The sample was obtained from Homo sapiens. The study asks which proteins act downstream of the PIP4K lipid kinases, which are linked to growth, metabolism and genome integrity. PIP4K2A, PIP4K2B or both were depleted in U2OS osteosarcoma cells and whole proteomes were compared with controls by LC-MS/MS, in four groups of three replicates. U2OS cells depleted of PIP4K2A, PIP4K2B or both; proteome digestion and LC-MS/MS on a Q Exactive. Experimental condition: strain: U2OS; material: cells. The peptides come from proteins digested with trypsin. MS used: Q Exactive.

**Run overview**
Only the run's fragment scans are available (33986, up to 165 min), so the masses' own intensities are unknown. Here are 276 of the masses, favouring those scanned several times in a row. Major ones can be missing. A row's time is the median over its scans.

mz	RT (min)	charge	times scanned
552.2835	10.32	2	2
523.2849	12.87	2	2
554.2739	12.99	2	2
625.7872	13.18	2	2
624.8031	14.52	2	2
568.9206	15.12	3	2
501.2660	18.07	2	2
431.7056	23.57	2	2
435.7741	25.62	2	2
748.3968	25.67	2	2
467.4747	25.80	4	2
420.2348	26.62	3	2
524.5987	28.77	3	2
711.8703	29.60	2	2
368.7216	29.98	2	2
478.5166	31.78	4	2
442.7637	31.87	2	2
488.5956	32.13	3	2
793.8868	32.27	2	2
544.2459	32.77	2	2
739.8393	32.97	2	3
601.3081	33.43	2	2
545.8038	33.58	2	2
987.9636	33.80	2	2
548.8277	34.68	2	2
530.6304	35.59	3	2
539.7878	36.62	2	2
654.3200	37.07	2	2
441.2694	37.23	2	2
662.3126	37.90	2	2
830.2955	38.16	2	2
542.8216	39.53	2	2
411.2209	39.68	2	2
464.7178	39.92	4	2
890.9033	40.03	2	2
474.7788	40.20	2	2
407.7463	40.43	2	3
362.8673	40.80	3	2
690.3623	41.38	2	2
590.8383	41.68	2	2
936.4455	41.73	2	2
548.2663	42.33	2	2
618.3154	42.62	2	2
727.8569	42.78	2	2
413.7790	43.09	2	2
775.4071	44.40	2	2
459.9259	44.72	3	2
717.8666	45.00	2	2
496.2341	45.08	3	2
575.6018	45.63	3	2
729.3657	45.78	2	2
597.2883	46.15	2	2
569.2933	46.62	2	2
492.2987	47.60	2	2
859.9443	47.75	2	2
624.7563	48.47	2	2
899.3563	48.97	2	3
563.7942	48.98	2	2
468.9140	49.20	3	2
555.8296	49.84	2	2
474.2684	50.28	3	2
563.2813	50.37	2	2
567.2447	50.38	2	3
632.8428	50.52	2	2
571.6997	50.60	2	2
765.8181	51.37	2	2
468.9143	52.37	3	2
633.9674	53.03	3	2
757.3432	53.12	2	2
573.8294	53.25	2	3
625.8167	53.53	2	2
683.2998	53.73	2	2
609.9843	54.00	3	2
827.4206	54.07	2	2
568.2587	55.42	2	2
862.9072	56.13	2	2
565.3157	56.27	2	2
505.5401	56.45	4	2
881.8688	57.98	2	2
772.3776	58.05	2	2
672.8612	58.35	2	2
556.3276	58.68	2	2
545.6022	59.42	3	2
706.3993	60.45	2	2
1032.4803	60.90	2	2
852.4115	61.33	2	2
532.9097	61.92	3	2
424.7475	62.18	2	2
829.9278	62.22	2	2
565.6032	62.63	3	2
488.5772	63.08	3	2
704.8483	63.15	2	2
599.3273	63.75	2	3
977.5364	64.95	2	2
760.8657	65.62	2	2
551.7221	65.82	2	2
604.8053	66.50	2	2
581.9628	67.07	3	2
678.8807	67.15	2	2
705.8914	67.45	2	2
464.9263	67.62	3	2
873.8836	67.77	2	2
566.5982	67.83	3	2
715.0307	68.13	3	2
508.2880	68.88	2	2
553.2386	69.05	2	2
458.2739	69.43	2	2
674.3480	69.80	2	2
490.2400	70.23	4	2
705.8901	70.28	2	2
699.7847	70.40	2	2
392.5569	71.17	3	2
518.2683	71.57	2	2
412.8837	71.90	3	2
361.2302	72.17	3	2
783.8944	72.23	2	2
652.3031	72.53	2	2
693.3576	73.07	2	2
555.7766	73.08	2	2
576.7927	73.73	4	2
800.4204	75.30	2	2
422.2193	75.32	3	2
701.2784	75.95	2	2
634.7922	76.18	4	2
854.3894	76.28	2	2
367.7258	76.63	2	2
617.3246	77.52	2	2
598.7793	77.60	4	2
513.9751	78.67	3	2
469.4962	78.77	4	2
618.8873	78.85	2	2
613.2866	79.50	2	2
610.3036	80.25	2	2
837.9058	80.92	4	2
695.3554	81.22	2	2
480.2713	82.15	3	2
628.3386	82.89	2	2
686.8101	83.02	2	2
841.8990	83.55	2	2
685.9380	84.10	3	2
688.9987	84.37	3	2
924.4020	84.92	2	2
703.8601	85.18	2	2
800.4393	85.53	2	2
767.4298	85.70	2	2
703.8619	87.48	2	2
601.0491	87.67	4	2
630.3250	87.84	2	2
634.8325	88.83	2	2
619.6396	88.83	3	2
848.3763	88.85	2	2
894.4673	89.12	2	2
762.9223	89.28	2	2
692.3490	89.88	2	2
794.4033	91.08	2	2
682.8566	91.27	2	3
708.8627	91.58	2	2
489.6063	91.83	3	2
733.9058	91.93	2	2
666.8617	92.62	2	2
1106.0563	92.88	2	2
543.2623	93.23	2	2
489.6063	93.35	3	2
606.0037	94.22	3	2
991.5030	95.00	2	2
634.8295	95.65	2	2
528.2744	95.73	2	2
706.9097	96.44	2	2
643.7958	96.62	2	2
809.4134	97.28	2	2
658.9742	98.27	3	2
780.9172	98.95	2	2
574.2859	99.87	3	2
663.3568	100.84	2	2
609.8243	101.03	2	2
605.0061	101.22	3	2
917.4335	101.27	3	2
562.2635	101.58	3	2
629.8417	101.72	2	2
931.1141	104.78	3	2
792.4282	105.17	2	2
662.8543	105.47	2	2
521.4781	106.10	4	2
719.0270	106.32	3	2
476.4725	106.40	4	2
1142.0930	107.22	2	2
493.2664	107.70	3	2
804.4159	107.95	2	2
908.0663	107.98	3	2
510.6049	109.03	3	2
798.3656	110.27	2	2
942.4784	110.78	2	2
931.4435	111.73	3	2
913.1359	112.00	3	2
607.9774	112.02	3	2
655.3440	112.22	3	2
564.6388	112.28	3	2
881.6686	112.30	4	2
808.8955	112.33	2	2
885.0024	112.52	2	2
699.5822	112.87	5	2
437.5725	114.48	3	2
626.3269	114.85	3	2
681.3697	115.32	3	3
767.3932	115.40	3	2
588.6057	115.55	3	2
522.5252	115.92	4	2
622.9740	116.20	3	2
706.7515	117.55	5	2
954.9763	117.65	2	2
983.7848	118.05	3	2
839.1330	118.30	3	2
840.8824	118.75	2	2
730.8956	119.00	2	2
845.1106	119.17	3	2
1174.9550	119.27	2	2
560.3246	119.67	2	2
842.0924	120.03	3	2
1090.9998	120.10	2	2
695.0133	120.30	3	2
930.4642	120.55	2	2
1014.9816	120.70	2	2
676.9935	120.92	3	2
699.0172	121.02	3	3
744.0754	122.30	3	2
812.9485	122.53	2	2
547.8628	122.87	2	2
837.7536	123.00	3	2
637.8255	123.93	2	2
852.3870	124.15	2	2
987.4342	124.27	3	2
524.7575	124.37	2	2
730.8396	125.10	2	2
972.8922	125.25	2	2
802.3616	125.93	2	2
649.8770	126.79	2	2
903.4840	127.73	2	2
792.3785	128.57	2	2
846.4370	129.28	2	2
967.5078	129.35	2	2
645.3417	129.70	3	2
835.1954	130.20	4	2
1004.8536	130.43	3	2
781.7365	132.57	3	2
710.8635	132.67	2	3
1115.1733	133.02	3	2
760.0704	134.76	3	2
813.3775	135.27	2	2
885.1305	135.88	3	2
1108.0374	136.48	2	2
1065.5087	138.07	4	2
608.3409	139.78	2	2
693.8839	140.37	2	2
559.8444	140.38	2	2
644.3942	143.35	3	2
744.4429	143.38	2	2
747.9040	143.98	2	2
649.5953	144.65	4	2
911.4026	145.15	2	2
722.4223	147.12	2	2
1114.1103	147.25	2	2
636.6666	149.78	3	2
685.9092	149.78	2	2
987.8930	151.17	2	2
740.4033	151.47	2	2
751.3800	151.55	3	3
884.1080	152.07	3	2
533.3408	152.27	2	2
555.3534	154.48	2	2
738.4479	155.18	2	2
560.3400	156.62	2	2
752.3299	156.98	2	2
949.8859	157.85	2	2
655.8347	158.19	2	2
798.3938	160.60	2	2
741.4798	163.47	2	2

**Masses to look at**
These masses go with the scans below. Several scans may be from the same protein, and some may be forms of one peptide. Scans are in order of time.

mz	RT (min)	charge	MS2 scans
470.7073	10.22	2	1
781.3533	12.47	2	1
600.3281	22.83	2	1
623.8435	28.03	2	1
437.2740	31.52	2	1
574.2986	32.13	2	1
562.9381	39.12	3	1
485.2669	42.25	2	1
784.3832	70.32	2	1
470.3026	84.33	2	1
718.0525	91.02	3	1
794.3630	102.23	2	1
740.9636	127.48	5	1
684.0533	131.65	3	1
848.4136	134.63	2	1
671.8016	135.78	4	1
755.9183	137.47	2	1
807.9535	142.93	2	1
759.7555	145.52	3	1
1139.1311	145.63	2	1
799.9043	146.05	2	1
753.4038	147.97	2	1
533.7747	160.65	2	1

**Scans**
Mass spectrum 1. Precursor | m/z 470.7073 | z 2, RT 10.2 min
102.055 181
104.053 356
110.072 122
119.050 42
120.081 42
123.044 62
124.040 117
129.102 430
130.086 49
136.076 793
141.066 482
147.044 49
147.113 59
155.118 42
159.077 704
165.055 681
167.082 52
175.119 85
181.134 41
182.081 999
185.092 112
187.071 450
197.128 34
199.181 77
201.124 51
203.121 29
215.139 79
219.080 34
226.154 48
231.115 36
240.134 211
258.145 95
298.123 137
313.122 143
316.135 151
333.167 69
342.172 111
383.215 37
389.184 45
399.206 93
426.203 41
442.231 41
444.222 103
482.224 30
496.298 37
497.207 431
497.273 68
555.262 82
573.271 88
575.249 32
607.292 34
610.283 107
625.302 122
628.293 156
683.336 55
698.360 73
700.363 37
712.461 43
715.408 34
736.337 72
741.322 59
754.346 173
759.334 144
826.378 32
Rank 1: GEEKPSMY 99%
Protein: Proteasome activator complex subunit 2 (PSME2, Q9UL46)
Fragment matches: immonium E (102.06); immonium M (104.05); immonium Y (136.08); a2 (159.08); internal-PS-H2O (167.08); y1 (182.08); internal-PS (185.09); b2 (187.07); internal-SM (219.08); internal-KP (226.15); internal-EK-H2O (240.13); internal-EK (258.15); internal-PSM-H2O (298.12); y2 (313.12); internal-PSM (316.14); b4-H2O (426.20); internal-EKPS (442.23); y4 (497.21); y5-H2O (607.29); b6-H2O (610.28); y5 (625.30); b6 (628.29); y6-H2O (736.34); b7-H2O (741.32); y6 (754.35); b7 (759.33)

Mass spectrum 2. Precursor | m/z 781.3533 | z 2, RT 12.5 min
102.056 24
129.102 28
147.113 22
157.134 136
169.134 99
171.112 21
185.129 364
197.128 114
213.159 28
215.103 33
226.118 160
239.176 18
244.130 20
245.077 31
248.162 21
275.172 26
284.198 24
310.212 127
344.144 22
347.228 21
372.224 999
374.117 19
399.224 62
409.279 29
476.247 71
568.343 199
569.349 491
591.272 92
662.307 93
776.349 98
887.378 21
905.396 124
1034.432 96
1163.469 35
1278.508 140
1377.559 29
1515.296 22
Rank 1: LAVDEEENADNNTK 99%
Protein: Transferrin receptor protein 1 (TFRC, P02786)
Fragment matches: immonium E (102.06); y1-H2O (129.10); y1 (147.11); a2 (157.13); b2 (185.13); y2 (248.16); b3 (284.20); internal-VDE (344.14); internal-DEE (374.12); b4 (399.22); y4 (476.25); y5 (591.27); y6 (662.31); y7 (776.35); y8-H2O (887.38); y8 (905.40); y9 (1034.43); y10 (1163.47); y11 (1278.51); y12 (1377.56)

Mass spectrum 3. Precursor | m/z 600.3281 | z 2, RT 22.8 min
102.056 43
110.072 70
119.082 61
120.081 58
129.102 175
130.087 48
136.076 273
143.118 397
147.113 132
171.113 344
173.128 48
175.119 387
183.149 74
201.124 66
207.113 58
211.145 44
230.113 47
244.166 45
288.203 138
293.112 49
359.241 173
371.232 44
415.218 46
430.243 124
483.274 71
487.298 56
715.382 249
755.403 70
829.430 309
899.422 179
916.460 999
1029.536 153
Rank 1: GLLSNNNQALR 99%
Protein: Ras GTPase-activating protein-binding protein 1 (G3BP1, Q13283)
Fragment matches: a2 (143.12); b2 (171.11); internal-LS-CO (173.13); y1 (175.12); internal-LS (201.12); y2 (288.20); y3 (359.24); b4 (371.23); y7²⁺ (415.22); y4 (487.30); y6 (715.38); y7 (829.43); y8 (916.46); y9 (1029.54)

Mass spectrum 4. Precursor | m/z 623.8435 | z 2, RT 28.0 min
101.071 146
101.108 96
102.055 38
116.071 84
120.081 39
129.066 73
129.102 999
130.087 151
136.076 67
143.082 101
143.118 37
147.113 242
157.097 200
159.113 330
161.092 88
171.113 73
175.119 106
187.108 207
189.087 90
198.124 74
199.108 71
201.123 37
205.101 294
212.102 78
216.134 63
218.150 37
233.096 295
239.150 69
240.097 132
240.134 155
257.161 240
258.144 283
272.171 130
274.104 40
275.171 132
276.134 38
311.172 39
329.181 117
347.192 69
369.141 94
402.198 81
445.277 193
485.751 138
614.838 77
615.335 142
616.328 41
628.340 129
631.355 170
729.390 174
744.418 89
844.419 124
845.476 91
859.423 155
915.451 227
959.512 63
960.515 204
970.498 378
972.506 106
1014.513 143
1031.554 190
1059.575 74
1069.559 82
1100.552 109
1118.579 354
Rank 1: KSADTLWGIQK 99%
Protein: L-lactate dehydrogenase A chain (LDHA, P00338)
Fragment matches: immonium Q (101.07); a1 (101.11); y1-H2O (129.10); y1-NH3 (130.09); y1 (147.11); b2-H2O (198.12); b2-NH3 (199.11); b2 (216.13); y2-H2O (257.16); y2-NH3 (258.14); internal-SAD (274.10); y2 (275.17); b4 (402.20); y4 (445.28); parent-H2O²⁺ (614.84); parent-NH3²⁺ (615.34); b6 (616.33); y5 (631.36); y7 (845.48); b8 (859.42); y8 (960.52); b9 (972.51); y9-NH3 (1014.51); y9 (1031.55); y10 (1118.58)

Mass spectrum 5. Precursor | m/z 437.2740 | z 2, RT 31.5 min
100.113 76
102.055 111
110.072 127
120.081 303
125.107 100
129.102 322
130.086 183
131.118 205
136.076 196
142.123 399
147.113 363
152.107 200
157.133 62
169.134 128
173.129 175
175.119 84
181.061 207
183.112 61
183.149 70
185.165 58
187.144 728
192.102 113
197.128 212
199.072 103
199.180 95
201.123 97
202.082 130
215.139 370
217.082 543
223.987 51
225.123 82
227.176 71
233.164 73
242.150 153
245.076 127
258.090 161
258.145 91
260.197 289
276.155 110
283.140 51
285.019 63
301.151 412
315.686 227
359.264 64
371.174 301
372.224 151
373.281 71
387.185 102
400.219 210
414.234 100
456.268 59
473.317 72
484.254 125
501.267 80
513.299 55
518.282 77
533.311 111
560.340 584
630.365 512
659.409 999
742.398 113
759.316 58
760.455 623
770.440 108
Rank 1: LTVSNVLK 99%
Protein: Transferrin receptor protein 1 (TFRC, P02786)
Fragment matches: y1-H2O (129.10); y1-NH3 (130.09); y1 (147.11); a2 (187.14); b2-H2O (197.13); b2 (215.14); y2 (260.20); internal-VSN-H2O (283.14); internal-VSN (301.15); y3 (359.26); internal-VSNV (400.22); internal-SNVL (414.23); y5 (560.34); y6 (659.41); y7 (760.46)

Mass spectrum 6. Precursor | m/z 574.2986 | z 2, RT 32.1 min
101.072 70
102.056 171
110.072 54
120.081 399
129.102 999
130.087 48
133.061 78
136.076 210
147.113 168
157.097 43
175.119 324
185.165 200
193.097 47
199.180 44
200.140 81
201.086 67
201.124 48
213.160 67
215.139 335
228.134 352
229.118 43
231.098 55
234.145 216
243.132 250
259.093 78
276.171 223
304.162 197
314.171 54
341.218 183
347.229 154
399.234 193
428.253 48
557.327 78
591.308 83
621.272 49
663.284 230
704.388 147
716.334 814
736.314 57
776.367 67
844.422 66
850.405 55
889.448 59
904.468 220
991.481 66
Rank 1: GVFKPWEER 99%
Protein: PITH domain-containing protein 1 (PITHD1, Q9GZP4)
Fragment matches: immonium E (102.06); immonium F (120.08); a2 (129.10); b2 (157.10); y1 (175.12); internal-EE (259.09); a3 (276.17); b3 (304.16); y5 (716.33); b7 (844.42); y7 (991.48)

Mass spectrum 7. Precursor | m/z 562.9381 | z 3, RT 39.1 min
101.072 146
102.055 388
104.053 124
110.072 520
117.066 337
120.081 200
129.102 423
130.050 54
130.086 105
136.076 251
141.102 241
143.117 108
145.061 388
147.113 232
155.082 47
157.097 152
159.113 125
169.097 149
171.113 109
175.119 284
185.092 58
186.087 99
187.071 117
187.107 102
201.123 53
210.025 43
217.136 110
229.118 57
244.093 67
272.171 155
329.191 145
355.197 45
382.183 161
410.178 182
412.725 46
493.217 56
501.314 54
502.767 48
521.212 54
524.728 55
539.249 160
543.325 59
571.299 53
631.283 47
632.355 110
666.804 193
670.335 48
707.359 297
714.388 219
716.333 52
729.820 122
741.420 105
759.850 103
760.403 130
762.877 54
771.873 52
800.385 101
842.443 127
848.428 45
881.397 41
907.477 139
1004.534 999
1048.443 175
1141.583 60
Rank 1: SGEGSQHPFGAMNIVR 99%
Protein: Protein Hikeshi (HIKESHI, Q53FT3)
Fragment matches: immonium Q (101.07); immonium E (102.06); immonium M (104.05); immonium H (110.07); a2 (117.07); immonium F (120.08); b2 (145.06); y1 (175.12); internal-GE (187.07); internal-GEG (244.09); internal-GSQH (410.18); y4 (501.31); y9²⁺ (502.77); y10²⁺ (571.30); y5 (632.36); y12-NH3²⁺ (670.34); y13²⁺ (707.36); y7 (760.40); y14-H2O²⁺ (762.88); y14²⁺ (771.87); y15²⁺ (800.39); y8 (907.48); y9 (1004.53); y10 (1141.58)

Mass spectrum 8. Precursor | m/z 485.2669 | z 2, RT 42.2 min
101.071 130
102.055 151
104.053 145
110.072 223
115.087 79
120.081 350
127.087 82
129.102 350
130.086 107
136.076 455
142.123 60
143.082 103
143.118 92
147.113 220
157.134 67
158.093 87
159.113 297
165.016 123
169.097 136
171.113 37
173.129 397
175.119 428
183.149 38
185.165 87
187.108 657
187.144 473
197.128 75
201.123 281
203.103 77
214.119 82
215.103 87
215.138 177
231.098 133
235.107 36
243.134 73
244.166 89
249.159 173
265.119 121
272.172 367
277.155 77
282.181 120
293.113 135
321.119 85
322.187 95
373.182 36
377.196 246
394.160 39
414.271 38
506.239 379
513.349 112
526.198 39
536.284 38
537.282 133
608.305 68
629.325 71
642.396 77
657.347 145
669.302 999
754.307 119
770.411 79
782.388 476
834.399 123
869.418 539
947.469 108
Rank 1: AAAVTFHPR 35%; alternatively another sequence or form 65%
Protein: Phosphoribosylformylglycinamidine synthase (PFAS, O15067), if the peptide is right
Fragment matches: immonium H (110.07); a2 (115.09); immonium F (120.08); b2 (143.08); y1-NH3 (158.09); y1 (175.12); b3 (214.12); y2 (272.17); y5 (657.35)

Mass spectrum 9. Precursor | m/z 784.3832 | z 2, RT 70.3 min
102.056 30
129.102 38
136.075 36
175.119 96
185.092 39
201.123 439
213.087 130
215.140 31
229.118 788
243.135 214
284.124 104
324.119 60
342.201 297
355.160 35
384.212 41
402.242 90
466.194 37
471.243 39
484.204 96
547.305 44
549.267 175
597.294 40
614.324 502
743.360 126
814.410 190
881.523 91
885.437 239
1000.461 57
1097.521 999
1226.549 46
Rank 1: DILEPDAAEPDVQR 99%
Protein: Gasdermin-D (GSDMD, P57764)
Fragment matches: immonium E (102.06); y1 (175.12); internal-PD-CO (185.09); a2 (201.12); internal-PD (213.09); internal-LE-CO (215.14); b2 (229.12); internal-LE (243.14); internal-PDA (284.12); b3 (342.20); internal-PDAA (355.16); y3 (402.24); b4 (471.24); internal-PDAAE (484.20); y10²⁺ (549.27); y5-NH3 (597.29); y5 (614.32); y6 (743.36); y7 (814.41); y8 (885.44); y9 (1000.46); y10 (1097.52); y11 (1226.55)

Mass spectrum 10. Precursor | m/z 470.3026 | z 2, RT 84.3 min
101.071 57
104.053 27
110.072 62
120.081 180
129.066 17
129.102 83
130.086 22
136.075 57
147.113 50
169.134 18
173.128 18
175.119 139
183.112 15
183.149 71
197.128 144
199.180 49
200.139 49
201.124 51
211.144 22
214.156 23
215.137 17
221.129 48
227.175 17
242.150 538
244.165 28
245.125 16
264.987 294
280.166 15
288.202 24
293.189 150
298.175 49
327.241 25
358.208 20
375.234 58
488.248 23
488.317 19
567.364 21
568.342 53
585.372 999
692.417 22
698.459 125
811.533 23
Rank 1: GALLPLSIR 99%
Protein: Exocyst complex component 2 (EXOC2, Q96KP1)
Fragment matches: a2 (101.07); b2 (129.07); internal-LS-CO (173.13); y1 (175.12); internal-LS-H2O (183.11); internal-LP-CO (183.15); internal-LL-CO (199.18); internal-LS (201.12); internal-LP (211.14); a3 (214.16); internal-LL (227.18); b3 (242.15); internal-PLS-H2O (280.17); y2 (288.20); y5²⁺ (293.19); internal-PLS (298.18); y3-NH3 (358.21); y3 (375.23); y4 (488.32); y5-H2O (567.36); y5-NH3 (568.34); y5 (585.37); y6 (698.46); y7 (811.53)

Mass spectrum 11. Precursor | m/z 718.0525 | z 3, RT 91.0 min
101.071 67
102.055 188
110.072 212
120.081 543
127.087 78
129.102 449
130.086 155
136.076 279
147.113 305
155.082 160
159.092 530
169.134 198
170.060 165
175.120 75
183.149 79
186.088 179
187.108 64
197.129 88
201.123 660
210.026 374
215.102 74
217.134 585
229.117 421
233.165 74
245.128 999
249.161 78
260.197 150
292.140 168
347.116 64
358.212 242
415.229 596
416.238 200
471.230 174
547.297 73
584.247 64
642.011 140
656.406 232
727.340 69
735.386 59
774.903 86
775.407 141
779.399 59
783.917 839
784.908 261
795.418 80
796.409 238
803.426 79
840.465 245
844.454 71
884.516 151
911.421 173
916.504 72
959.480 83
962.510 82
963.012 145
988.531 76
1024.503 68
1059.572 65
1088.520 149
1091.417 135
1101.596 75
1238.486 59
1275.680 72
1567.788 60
Rank 1: VEPFLPGHYEVLDLKPNGK 99%
Protein: Asparagine synthetase [glutamine-hydrolyzing] (ASNS, P08243)
Fragment matches: immonium E (102.06); immonium H (110.07); immonium F (120.08); internal-PG-CO (127.09); y1-H2O (129.10); y1-NH3 (130.09); immonium Y (136.08); y1 (147.11); internal-PG (155.08); y2-NH3 (187.11); a2 (201.12); internal-PF-CO (217.13); b2 (229.12); internal-PF (245.13); internal-PGH (292.14); internal-PFL (358.21); y4 (415.23); internal-PGHYE (584.25); y17³⁺ (642.01); y6 (656.41); y13²⁺ (735.39); y14-H2O²⁺ (774.90); y14-NH3²⁺ (775.41); y14²⁺ (783.92); b14-H2O²⁺ (796.41); y15²⁺ (840.47); y8 (884.52); y17²⁺ (962.51); y17²⁺ iso1 (963.01); y11 (1275.68)

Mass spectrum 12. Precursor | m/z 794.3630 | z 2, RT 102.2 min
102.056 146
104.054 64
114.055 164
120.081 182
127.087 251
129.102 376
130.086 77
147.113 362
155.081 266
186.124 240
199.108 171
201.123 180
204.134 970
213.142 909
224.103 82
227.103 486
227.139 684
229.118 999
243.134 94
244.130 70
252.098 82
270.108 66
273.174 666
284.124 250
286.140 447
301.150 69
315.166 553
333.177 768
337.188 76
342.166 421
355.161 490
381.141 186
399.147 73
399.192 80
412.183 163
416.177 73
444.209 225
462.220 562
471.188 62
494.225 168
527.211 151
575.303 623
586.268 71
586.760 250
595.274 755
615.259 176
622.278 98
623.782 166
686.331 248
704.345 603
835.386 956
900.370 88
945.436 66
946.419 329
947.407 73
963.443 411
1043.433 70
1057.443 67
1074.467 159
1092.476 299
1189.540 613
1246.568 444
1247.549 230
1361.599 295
Rank 1: (ac)-ALDGPEQMELEEGK 99%
Protein: 26S proteasome regulatory subunit 8 (PSMC5, P62195)
Fragment matches: immonium E (102.06); immonium M (104.05); b1 (114.06); internal-GP-CO (127.09); y1-H2O (129.10); y1-NH3 (130.09); y1 (147.11); internal-GP (155.08); y2-H2O (186.12); internal-PE-CO (199.11); internal-LD-CO (201.12); y2 (204.13); internal-PE (227.10); b2 (227.14); internal-LD (229.12); internal-EL (243.13); internal-DGP (270.11); internal-GPE (284.12); internal-LDG (286.14); y3-H2O (315.17); y3 (333.18); b3 (342.17); internal-PEQ (355.16); b4 (399.19); internal-GPEQ (412.18); y4-H2O (444.21); y4 (462.22); y5 (575.30); y10-H2O²⁺ (586.27); y10-NH3²⁺ (586.76); y10²⁺ (595.27); y11²⁺ (623.78); y6-H2O (686.33); y6 (704.35); y7 (835.39); y8-H2O (945.44); y8-NH3 (946.42); y8 (963.44); y9-H2O (1074.47); y10 (1189.54); y11 (1246.57); y12 (1361.60)

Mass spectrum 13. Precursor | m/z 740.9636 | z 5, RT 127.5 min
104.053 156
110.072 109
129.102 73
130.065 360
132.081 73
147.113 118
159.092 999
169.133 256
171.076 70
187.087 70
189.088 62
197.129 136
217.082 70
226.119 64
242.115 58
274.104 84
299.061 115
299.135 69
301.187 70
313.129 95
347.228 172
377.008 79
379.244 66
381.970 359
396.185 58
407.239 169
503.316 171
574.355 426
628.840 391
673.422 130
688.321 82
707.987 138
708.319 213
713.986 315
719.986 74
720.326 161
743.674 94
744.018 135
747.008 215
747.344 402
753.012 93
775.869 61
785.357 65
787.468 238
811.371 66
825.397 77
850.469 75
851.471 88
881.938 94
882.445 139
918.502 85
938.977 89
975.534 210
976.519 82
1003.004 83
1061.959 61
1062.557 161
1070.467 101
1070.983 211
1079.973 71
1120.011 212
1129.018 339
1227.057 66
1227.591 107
Rank 1: LGVHPLSC(cam)HGW(diox)VLGEHGDSSVPVWSGMNVAGVSLK 35%; alternatively another sequence or form 65%
Protein: L-lactate dehydrogenase A chain (LDHA, P00338), if the peptide is right
Fragment matches: immonium M (104.05); immonium H (110.07); y1-H2O (129.10); y1 (147.11); immonium W (159.09); internal-VP-CO (169.13); internal-VP (197.13); y3 (347.23); a4 (379.24); b4 (407.24); y5 (503.32); y6 (574.36); y7 (673.42); b12²⁺ (688.32); b20³⁺ (719.99); b20³⁺ iso1 (720.33); b21³⁺ (753.01); b22³⁺ (785.36); y8 (787.47); y9 (918.50); y10 (975.53); y11 (1062.56); b20-H2O²⁺ (1070.47); b21-H2O²⁺ (1120.01); b21²⁺ (1129.02)

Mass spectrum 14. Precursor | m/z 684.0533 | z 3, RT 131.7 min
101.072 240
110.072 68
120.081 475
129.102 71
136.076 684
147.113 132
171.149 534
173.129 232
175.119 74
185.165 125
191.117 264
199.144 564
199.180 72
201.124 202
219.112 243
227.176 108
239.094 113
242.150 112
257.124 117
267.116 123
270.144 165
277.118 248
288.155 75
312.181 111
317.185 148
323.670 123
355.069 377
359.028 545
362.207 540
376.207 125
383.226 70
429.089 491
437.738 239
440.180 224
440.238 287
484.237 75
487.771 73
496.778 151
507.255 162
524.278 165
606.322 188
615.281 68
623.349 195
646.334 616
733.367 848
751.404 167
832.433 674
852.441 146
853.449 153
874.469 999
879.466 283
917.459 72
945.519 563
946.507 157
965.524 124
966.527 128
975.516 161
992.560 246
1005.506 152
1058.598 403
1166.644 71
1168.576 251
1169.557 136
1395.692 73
Rank 1: QLGPQVQQIILVSPMGVSR 99%
Protein: General vesicular transport factor p115 (USO1, O60763)
Fragment matches: a1 (101.07); y1 (175.12); b2 (242.15); y6²⁺ (323.67); b5-NH3 (507.26); b5 (524.28); b6-NH3 (606.32); b6 (623.35); y6 (646.33); y7 (733.37); b7 (751.40); y8 (832.43); b8 (879.47); y9 (945.52); b9-NH3 (975.52); b9 (992.56); y10 (1058.60)

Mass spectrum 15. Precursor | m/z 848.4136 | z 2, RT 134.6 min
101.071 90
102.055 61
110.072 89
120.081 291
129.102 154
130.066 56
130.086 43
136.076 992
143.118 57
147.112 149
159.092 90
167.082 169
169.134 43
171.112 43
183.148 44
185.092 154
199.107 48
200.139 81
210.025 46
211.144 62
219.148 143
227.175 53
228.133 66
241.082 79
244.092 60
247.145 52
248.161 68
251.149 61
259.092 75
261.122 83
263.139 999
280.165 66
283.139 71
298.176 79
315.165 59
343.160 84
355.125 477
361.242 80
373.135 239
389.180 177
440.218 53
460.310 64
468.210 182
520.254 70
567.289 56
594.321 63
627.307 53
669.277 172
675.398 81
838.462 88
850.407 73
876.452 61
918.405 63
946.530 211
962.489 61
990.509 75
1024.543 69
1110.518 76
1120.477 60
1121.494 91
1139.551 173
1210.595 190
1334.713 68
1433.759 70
Rank 1: EENLADWYSQVITK 99%
Protein: Bifunctional glutamate/proline--tRNA ligase (EPRS1, P07814)
Fragment matches: immonium Q (101.07); a1 (102.06); y1-H2O (129.10); y1-NH3 (130.09); immonium Y (136.08); y1 (147.11); immonium W (159.09); b2-H2O (241.08); y2 (248.16); b2 (259.09); internal-SQV (315.17); b3-H2O (355.13); y3 (361.24); b3 (373.14); y4 (460.31); b4-H2O (468.21); y6 (675.40); y7 (838.46); y8 (1024.54); y9 (1139.55); y10 (1210.60)

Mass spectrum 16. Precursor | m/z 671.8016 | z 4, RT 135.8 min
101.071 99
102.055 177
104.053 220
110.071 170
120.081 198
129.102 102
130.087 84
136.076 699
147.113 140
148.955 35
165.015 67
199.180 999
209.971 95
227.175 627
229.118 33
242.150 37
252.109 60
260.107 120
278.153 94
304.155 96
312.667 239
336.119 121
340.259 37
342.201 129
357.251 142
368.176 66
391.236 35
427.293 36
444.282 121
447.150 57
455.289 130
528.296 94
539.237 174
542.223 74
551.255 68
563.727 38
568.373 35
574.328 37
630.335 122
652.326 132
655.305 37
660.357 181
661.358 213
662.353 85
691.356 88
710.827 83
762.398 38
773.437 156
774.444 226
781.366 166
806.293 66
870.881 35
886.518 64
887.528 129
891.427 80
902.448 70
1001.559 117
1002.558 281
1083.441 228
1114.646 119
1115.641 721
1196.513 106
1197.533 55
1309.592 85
Rank 1: M(ox)VHNGIEYGDM(ox)QLIC(cam)EAYHLMK 75%; alternatively MVHNGIEYGDM(ox)QLIC(cam)EAYH(ox)LMK 5%; alternatively another sequence or form 20%
Too few site-determining ions to place the modification firmly.
Protein: 6-phosphogluconate dehydrogenase, decarboxylating (PGD, P52209), if the peptide is right
Fragment matches (best match): immonium Q (101.07); immonium E (102.06); immonium M (104.05); immonium H (110.07); y1-H2O (129.10); y1-NH3 (130.09); immonium Y (136.08); y1 (147.11); y2 (278.15); y3 (391.24); y4 (528.30); y5 (691.36); y6 (762.40); y7 (891.43)
Probably mixed in: IILDLISESPIK/2 at m/z 670.91, with b2 (227.18); b3 (340.26); y3 (357.25); y4 (444.28); b4 (455.29); b5 (568.37); y6 (660.36); y7 (773.44); y8 (886.52)

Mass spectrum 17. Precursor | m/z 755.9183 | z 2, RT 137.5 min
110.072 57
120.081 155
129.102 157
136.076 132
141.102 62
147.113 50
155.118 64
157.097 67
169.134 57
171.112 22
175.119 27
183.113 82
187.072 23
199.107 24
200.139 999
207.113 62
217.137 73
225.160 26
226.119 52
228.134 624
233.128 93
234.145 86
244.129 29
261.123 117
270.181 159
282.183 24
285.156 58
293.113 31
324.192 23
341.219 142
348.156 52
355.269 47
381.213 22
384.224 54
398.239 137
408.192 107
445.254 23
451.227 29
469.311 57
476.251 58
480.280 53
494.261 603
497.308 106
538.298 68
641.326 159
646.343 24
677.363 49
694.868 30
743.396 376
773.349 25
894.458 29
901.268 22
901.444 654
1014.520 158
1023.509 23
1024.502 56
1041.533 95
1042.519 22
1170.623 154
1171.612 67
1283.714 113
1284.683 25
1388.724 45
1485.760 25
Rank 1: NIIGVIPYFPYSK 99%
Protein: Phosphoribosyl pyrophosphate synthase-associated protein 1 (PRPSAP1, Q14558)
Fragment matches: immonium F (120.08); y1-H2O (129.10); immonium Y (136.08); y1 (147.11); internal-IG (171.11); a2 (200.14); b2 (228.13); internal-PY-CO (233.13); y2 (234.15); internal-PY (261.12); internal-IGV (270.18); b3-NH3 (324.19); b3 (341.22); internal-PYS (348.16); b4-NH3 (381.21); b4 (398.24); internal-PYF (408.19); y7²⁺ (451.23); a5 (469.31); y4-H2O (476.25); b5-NH3 (480.28); y4 (494.26); b5 (497.31); y5 (641.33); y7 (901.44); y10 (1170.62); y11 (1283.71)
Probably mixed in: GVSFYEVPPHLFAVADTVYR/3 at m/z 756.39, with b2 (157.10); y1 (175.12); b3 (244.13); y4 (538.30); y9 (1041.53); y12 (1388.72)

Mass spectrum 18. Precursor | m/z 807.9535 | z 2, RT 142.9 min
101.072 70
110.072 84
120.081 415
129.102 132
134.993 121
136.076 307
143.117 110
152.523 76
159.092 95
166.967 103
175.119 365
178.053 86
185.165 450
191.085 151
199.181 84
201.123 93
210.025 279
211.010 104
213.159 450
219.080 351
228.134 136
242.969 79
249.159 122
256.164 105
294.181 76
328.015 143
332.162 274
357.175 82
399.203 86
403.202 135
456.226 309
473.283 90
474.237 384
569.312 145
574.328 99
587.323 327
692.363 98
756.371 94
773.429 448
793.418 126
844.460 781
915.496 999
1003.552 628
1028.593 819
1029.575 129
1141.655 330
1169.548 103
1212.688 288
Rank 1: SMLAALIAAQATALNR 99%
Protein: Isoform 2 of Ribonucleoprotein PTB-binding 1 (RAVER1, Q8IY67-2) (or a close relative)
Fragment matches: immonium Q (101.07); y1 (175.12); a2 (191.09); b2 (219.08); internal-LN (228.13); internal-LAA (256.16); b3 (332.16); b4 (403.20); b5-H2O (456.23); y4 (473.28); b5 (474.24); b6-H2O (569.31); y5 (574.33); b6 (587.32); y7 (773.43); y8 (844.46); y9 (915.50); y10 (1028.59); y11 (1141.66); y12 (1212.69)

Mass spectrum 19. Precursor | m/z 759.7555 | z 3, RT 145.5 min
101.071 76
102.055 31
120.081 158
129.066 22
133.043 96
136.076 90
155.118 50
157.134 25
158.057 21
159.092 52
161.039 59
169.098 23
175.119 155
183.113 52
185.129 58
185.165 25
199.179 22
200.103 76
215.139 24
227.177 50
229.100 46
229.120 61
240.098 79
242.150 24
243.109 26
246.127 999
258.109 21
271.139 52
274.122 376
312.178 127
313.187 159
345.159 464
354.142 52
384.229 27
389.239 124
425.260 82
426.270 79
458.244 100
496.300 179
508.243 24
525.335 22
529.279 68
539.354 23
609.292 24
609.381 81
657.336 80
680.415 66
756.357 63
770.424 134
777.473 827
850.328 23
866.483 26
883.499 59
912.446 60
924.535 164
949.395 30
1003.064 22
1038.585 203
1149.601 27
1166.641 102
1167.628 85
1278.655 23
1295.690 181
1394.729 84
Rank 1: C(cam)IALAQLLVEQNFPAIAIHR 99%
Protein: Spliceosome RNA helicase DDX39B (DDX39B, Q13838)
Fragment matches: immonium Q (101.07); immonium E (102.06); immonium F (120.08); a1 (133.04); internal-IA-CO (157.13); internal-PA (169.10); y1 (175.12); internal-IA (185.13); internal-LL-CO (199.18); internal-AQ (200.10); internal-LL (227.18); internal-VE (229.12); internal-EQ-H2O (240.10); internal-QL (242.15); internal-QN (243.11); a2 (246.13); internal-EQ (258.11); b2 (274.12); y2 (312.18); internal-LAQ (313.19); b3 (345.16); y7²⁺ (389.24); y3 (425.26); internal-LAQL (426.27); b4 (458.24); y4 (496.30); b5 (529.28); y5 (609.38); b6 (657.34); y6 (680.42); b7 (770.42); y7 (777.47); b8-NH3 (866.48); b8 (883.50); y8 (924.54); y9 (1038.59); y10-NH3 (1149.60); y10 (1166.64); y11-NH3 (1278.66); y11 (1295.69); y12 (1394.73)

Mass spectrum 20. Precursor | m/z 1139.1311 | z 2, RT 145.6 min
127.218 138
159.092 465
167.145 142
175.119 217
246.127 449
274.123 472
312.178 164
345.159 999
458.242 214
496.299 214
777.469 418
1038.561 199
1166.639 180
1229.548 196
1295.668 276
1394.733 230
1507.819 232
Same neutral mass as scan 19, in a different charge state and at about the same time. The peaks in common include that scan's b4, y1, y2, y4, y7, y10, y11 and y12.
Rank 1: C(cam)IALAQLLVEQNFPAIAIHR 99%
Protein: Spliceosome RNA helicase DDX39B (DDX39B, Q13838)
Fragment matches: y1 (175.12); a2 (246.13); b2 (274.12); y2 (312.18); b3 (345.16); b4 (458.24); y4 (496.30); y7 (777.47); y10 (1166.64); y11 (1295.67); y12 (1394.73); y13 (1507.82)

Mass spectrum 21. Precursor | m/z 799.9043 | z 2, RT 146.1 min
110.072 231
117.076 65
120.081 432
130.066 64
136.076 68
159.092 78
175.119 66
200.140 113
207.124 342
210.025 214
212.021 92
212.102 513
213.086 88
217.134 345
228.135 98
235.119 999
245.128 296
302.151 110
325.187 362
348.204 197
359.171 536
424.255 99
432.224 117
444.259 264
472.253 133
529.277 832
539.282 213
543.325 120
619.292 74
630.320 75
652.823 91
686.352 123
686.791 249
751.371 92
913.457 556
Rank 1: FPNLVDPWTPHLY 99%
Protein: Condensin complex subunit 1 (NCAPD2, Q15021)
Fragment matches: immonium H (110.07); immonium F (120.08); immonium Y (136.08); immonium W (159.09); internal-NL-CO (200.14); internal-PH-CO (207.12); internal-PN (212.10); internal-DP (213.09); a2 (217.13); internal-NL (228.14); internal-PH (235.12); b2 (245.13); internal-PNL (325.19); internal-PHL (348.20); b3 (359.17); internal-PNLV (424.26); y3 (432.22); a4 (444.26); b4 (472.25); y4 (529.28); internal-PNLVD (539.28); y5 (630.32); b11²⁺ (652.82); b6 (686.35); y7 (913.46)

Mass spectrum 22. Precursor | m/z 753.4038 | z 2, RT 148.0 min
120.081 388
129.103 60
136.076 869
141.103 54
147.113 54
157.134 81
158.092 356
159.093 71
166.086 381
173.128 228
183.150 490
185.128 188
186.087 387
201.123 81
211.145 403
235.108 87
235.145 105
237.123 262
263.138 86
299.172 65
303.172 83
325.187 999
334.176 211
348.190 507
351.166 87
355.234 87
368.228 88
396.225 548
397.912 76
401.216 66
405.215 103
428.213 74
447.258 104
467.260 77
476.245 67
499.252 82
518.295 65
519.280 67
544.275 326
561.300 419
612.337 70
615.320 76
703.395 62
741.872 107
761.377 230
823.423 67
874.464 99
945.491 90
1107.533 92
Rank 1: LAYVAAGDLAPINAF 99%
Protein: Ubiquitin-like modifier-activating enzyme 1 (UBA1, P22314)
Fragment matches: immonium F (120.08); immonium Y (136.08); a2 (157.13); internal-NA-CO (158.09); y1 (166.09); internal-PI-CO (183.15); b2 (185.13); internal-NA (186.09); internal-PI (211.15); internal-AY (235.11); internal-YV-CO (235.15); y2 (237.12); internal-YV (263.14); internal-INA (299.17); internal-PIN (325.19); internal-AYV (334.18); b3 (348.19); y3 (351.17); internal-APIN (396.23); internal-AYVA (405.22); b4 (447.26); b5 (518.30); y5-NH3 (544.28); y5 (561.30); y6-NH3 (615.32); b8 (761.38); b9 (874.46); b10 (945.49)

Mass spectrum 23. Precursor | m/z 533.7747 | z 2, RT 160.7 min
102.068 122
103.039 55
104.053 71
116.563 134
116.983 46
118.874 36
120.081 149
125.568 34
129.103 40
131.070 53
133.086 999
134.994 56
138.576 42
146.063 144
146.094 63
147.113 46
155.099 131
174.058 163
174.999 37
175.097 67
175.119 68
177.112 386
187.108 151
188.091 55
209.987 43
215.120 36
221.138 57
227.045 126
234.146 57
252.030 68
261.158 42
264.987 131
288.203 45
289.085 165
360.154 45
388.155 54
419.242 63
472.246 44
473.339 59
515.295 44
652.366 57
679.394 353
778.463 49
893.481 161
Rank 1: (ac)-MDVFLMIR 99%
Protein: Elongin-B (ELOB, Q15370)
Fragment matches: immonium M (104.05); immonium F (120.08); a1 (146.06); b1 (174.06); y1 (175.12); y2 (288.20); b2 (289.09); a3 (360.15); b3 (388.16); y3 (419.24); y4-NH3 (515.30); y5 (679.39); y6 (778.46); y7 (893.48)

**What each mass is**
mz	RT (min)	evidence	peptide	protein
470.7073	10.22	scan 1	GEEKPSMY	PSME2
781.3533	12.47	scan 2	LAVDEEENADNNTK	TFRC
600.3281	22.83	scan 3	GLLSNNNQALR	G3BP1
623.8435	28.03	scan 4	KSADTLWGIQK	LDHA
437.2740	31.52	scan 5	LTVSNVLK	TFRC
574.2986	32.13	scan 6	GVFKPWEER	PITHD1
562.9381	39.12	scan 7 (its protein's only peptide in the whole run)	SGEGSQHPFGAMNIVR	HIKESHI (rests on one peptide)
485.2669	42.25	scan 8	AAAVTFHPR (only a guess)	PFAS, if the peptide is right
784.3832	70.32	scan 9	DILEPDAAEPDVQR	GSDMD
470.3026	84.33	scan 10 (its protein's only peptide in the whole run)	GALLPLSIR	EXOC2 (rests on one peptide)
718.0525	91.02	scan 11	VEPFLPGHYEVLDLKPNGK	ASNS
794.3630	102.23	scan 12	(ac)-ALDGPEQMELEEGK	PSMC5
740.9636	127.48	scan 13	LGVHPLSC(cam)HGW(diox)VLGEHGDSSVPVWSGMNVAGVSLK (only a guess)	LDHA, if the peptide is right
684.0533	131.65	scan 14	QLGPQVQQIILVSPMGVSR	USO1
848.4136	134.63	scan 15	EENLADWYSQVITK	EPRS1
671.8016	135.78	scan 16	M(ox)VHNGIEYGDM(ox)QLIC(cam)EAYHLMK (uncertain)	PGD, if the peptide is right
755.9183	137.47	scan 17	NIIGVIPYFPYSK	PRPSAP1
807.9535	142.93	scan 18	SMLAALIAAQATALNR	RAVER1 (or a close relative)
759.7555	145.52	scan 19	C(cam)IALAQLLVEQNFPAIAIHR	DDX39B
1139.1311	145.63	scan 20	C(cam)IALAQLLVEQNFPAIAIHR	DDX39B
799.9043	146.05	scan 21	FPNLVDPWTPHLY	NCAPD2
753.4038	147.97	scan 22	LAYVAAGDLAPINAF	UBA1
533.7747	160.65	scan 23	(ac)-MDVFLMIR	ELOB

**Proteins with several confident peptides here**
- Scans 2 and 5: 2 peptides of Transferrin receptor protein 1 (TFRC, P02786). These scans cover residues 40-53 and 375-382 of its 760 residues.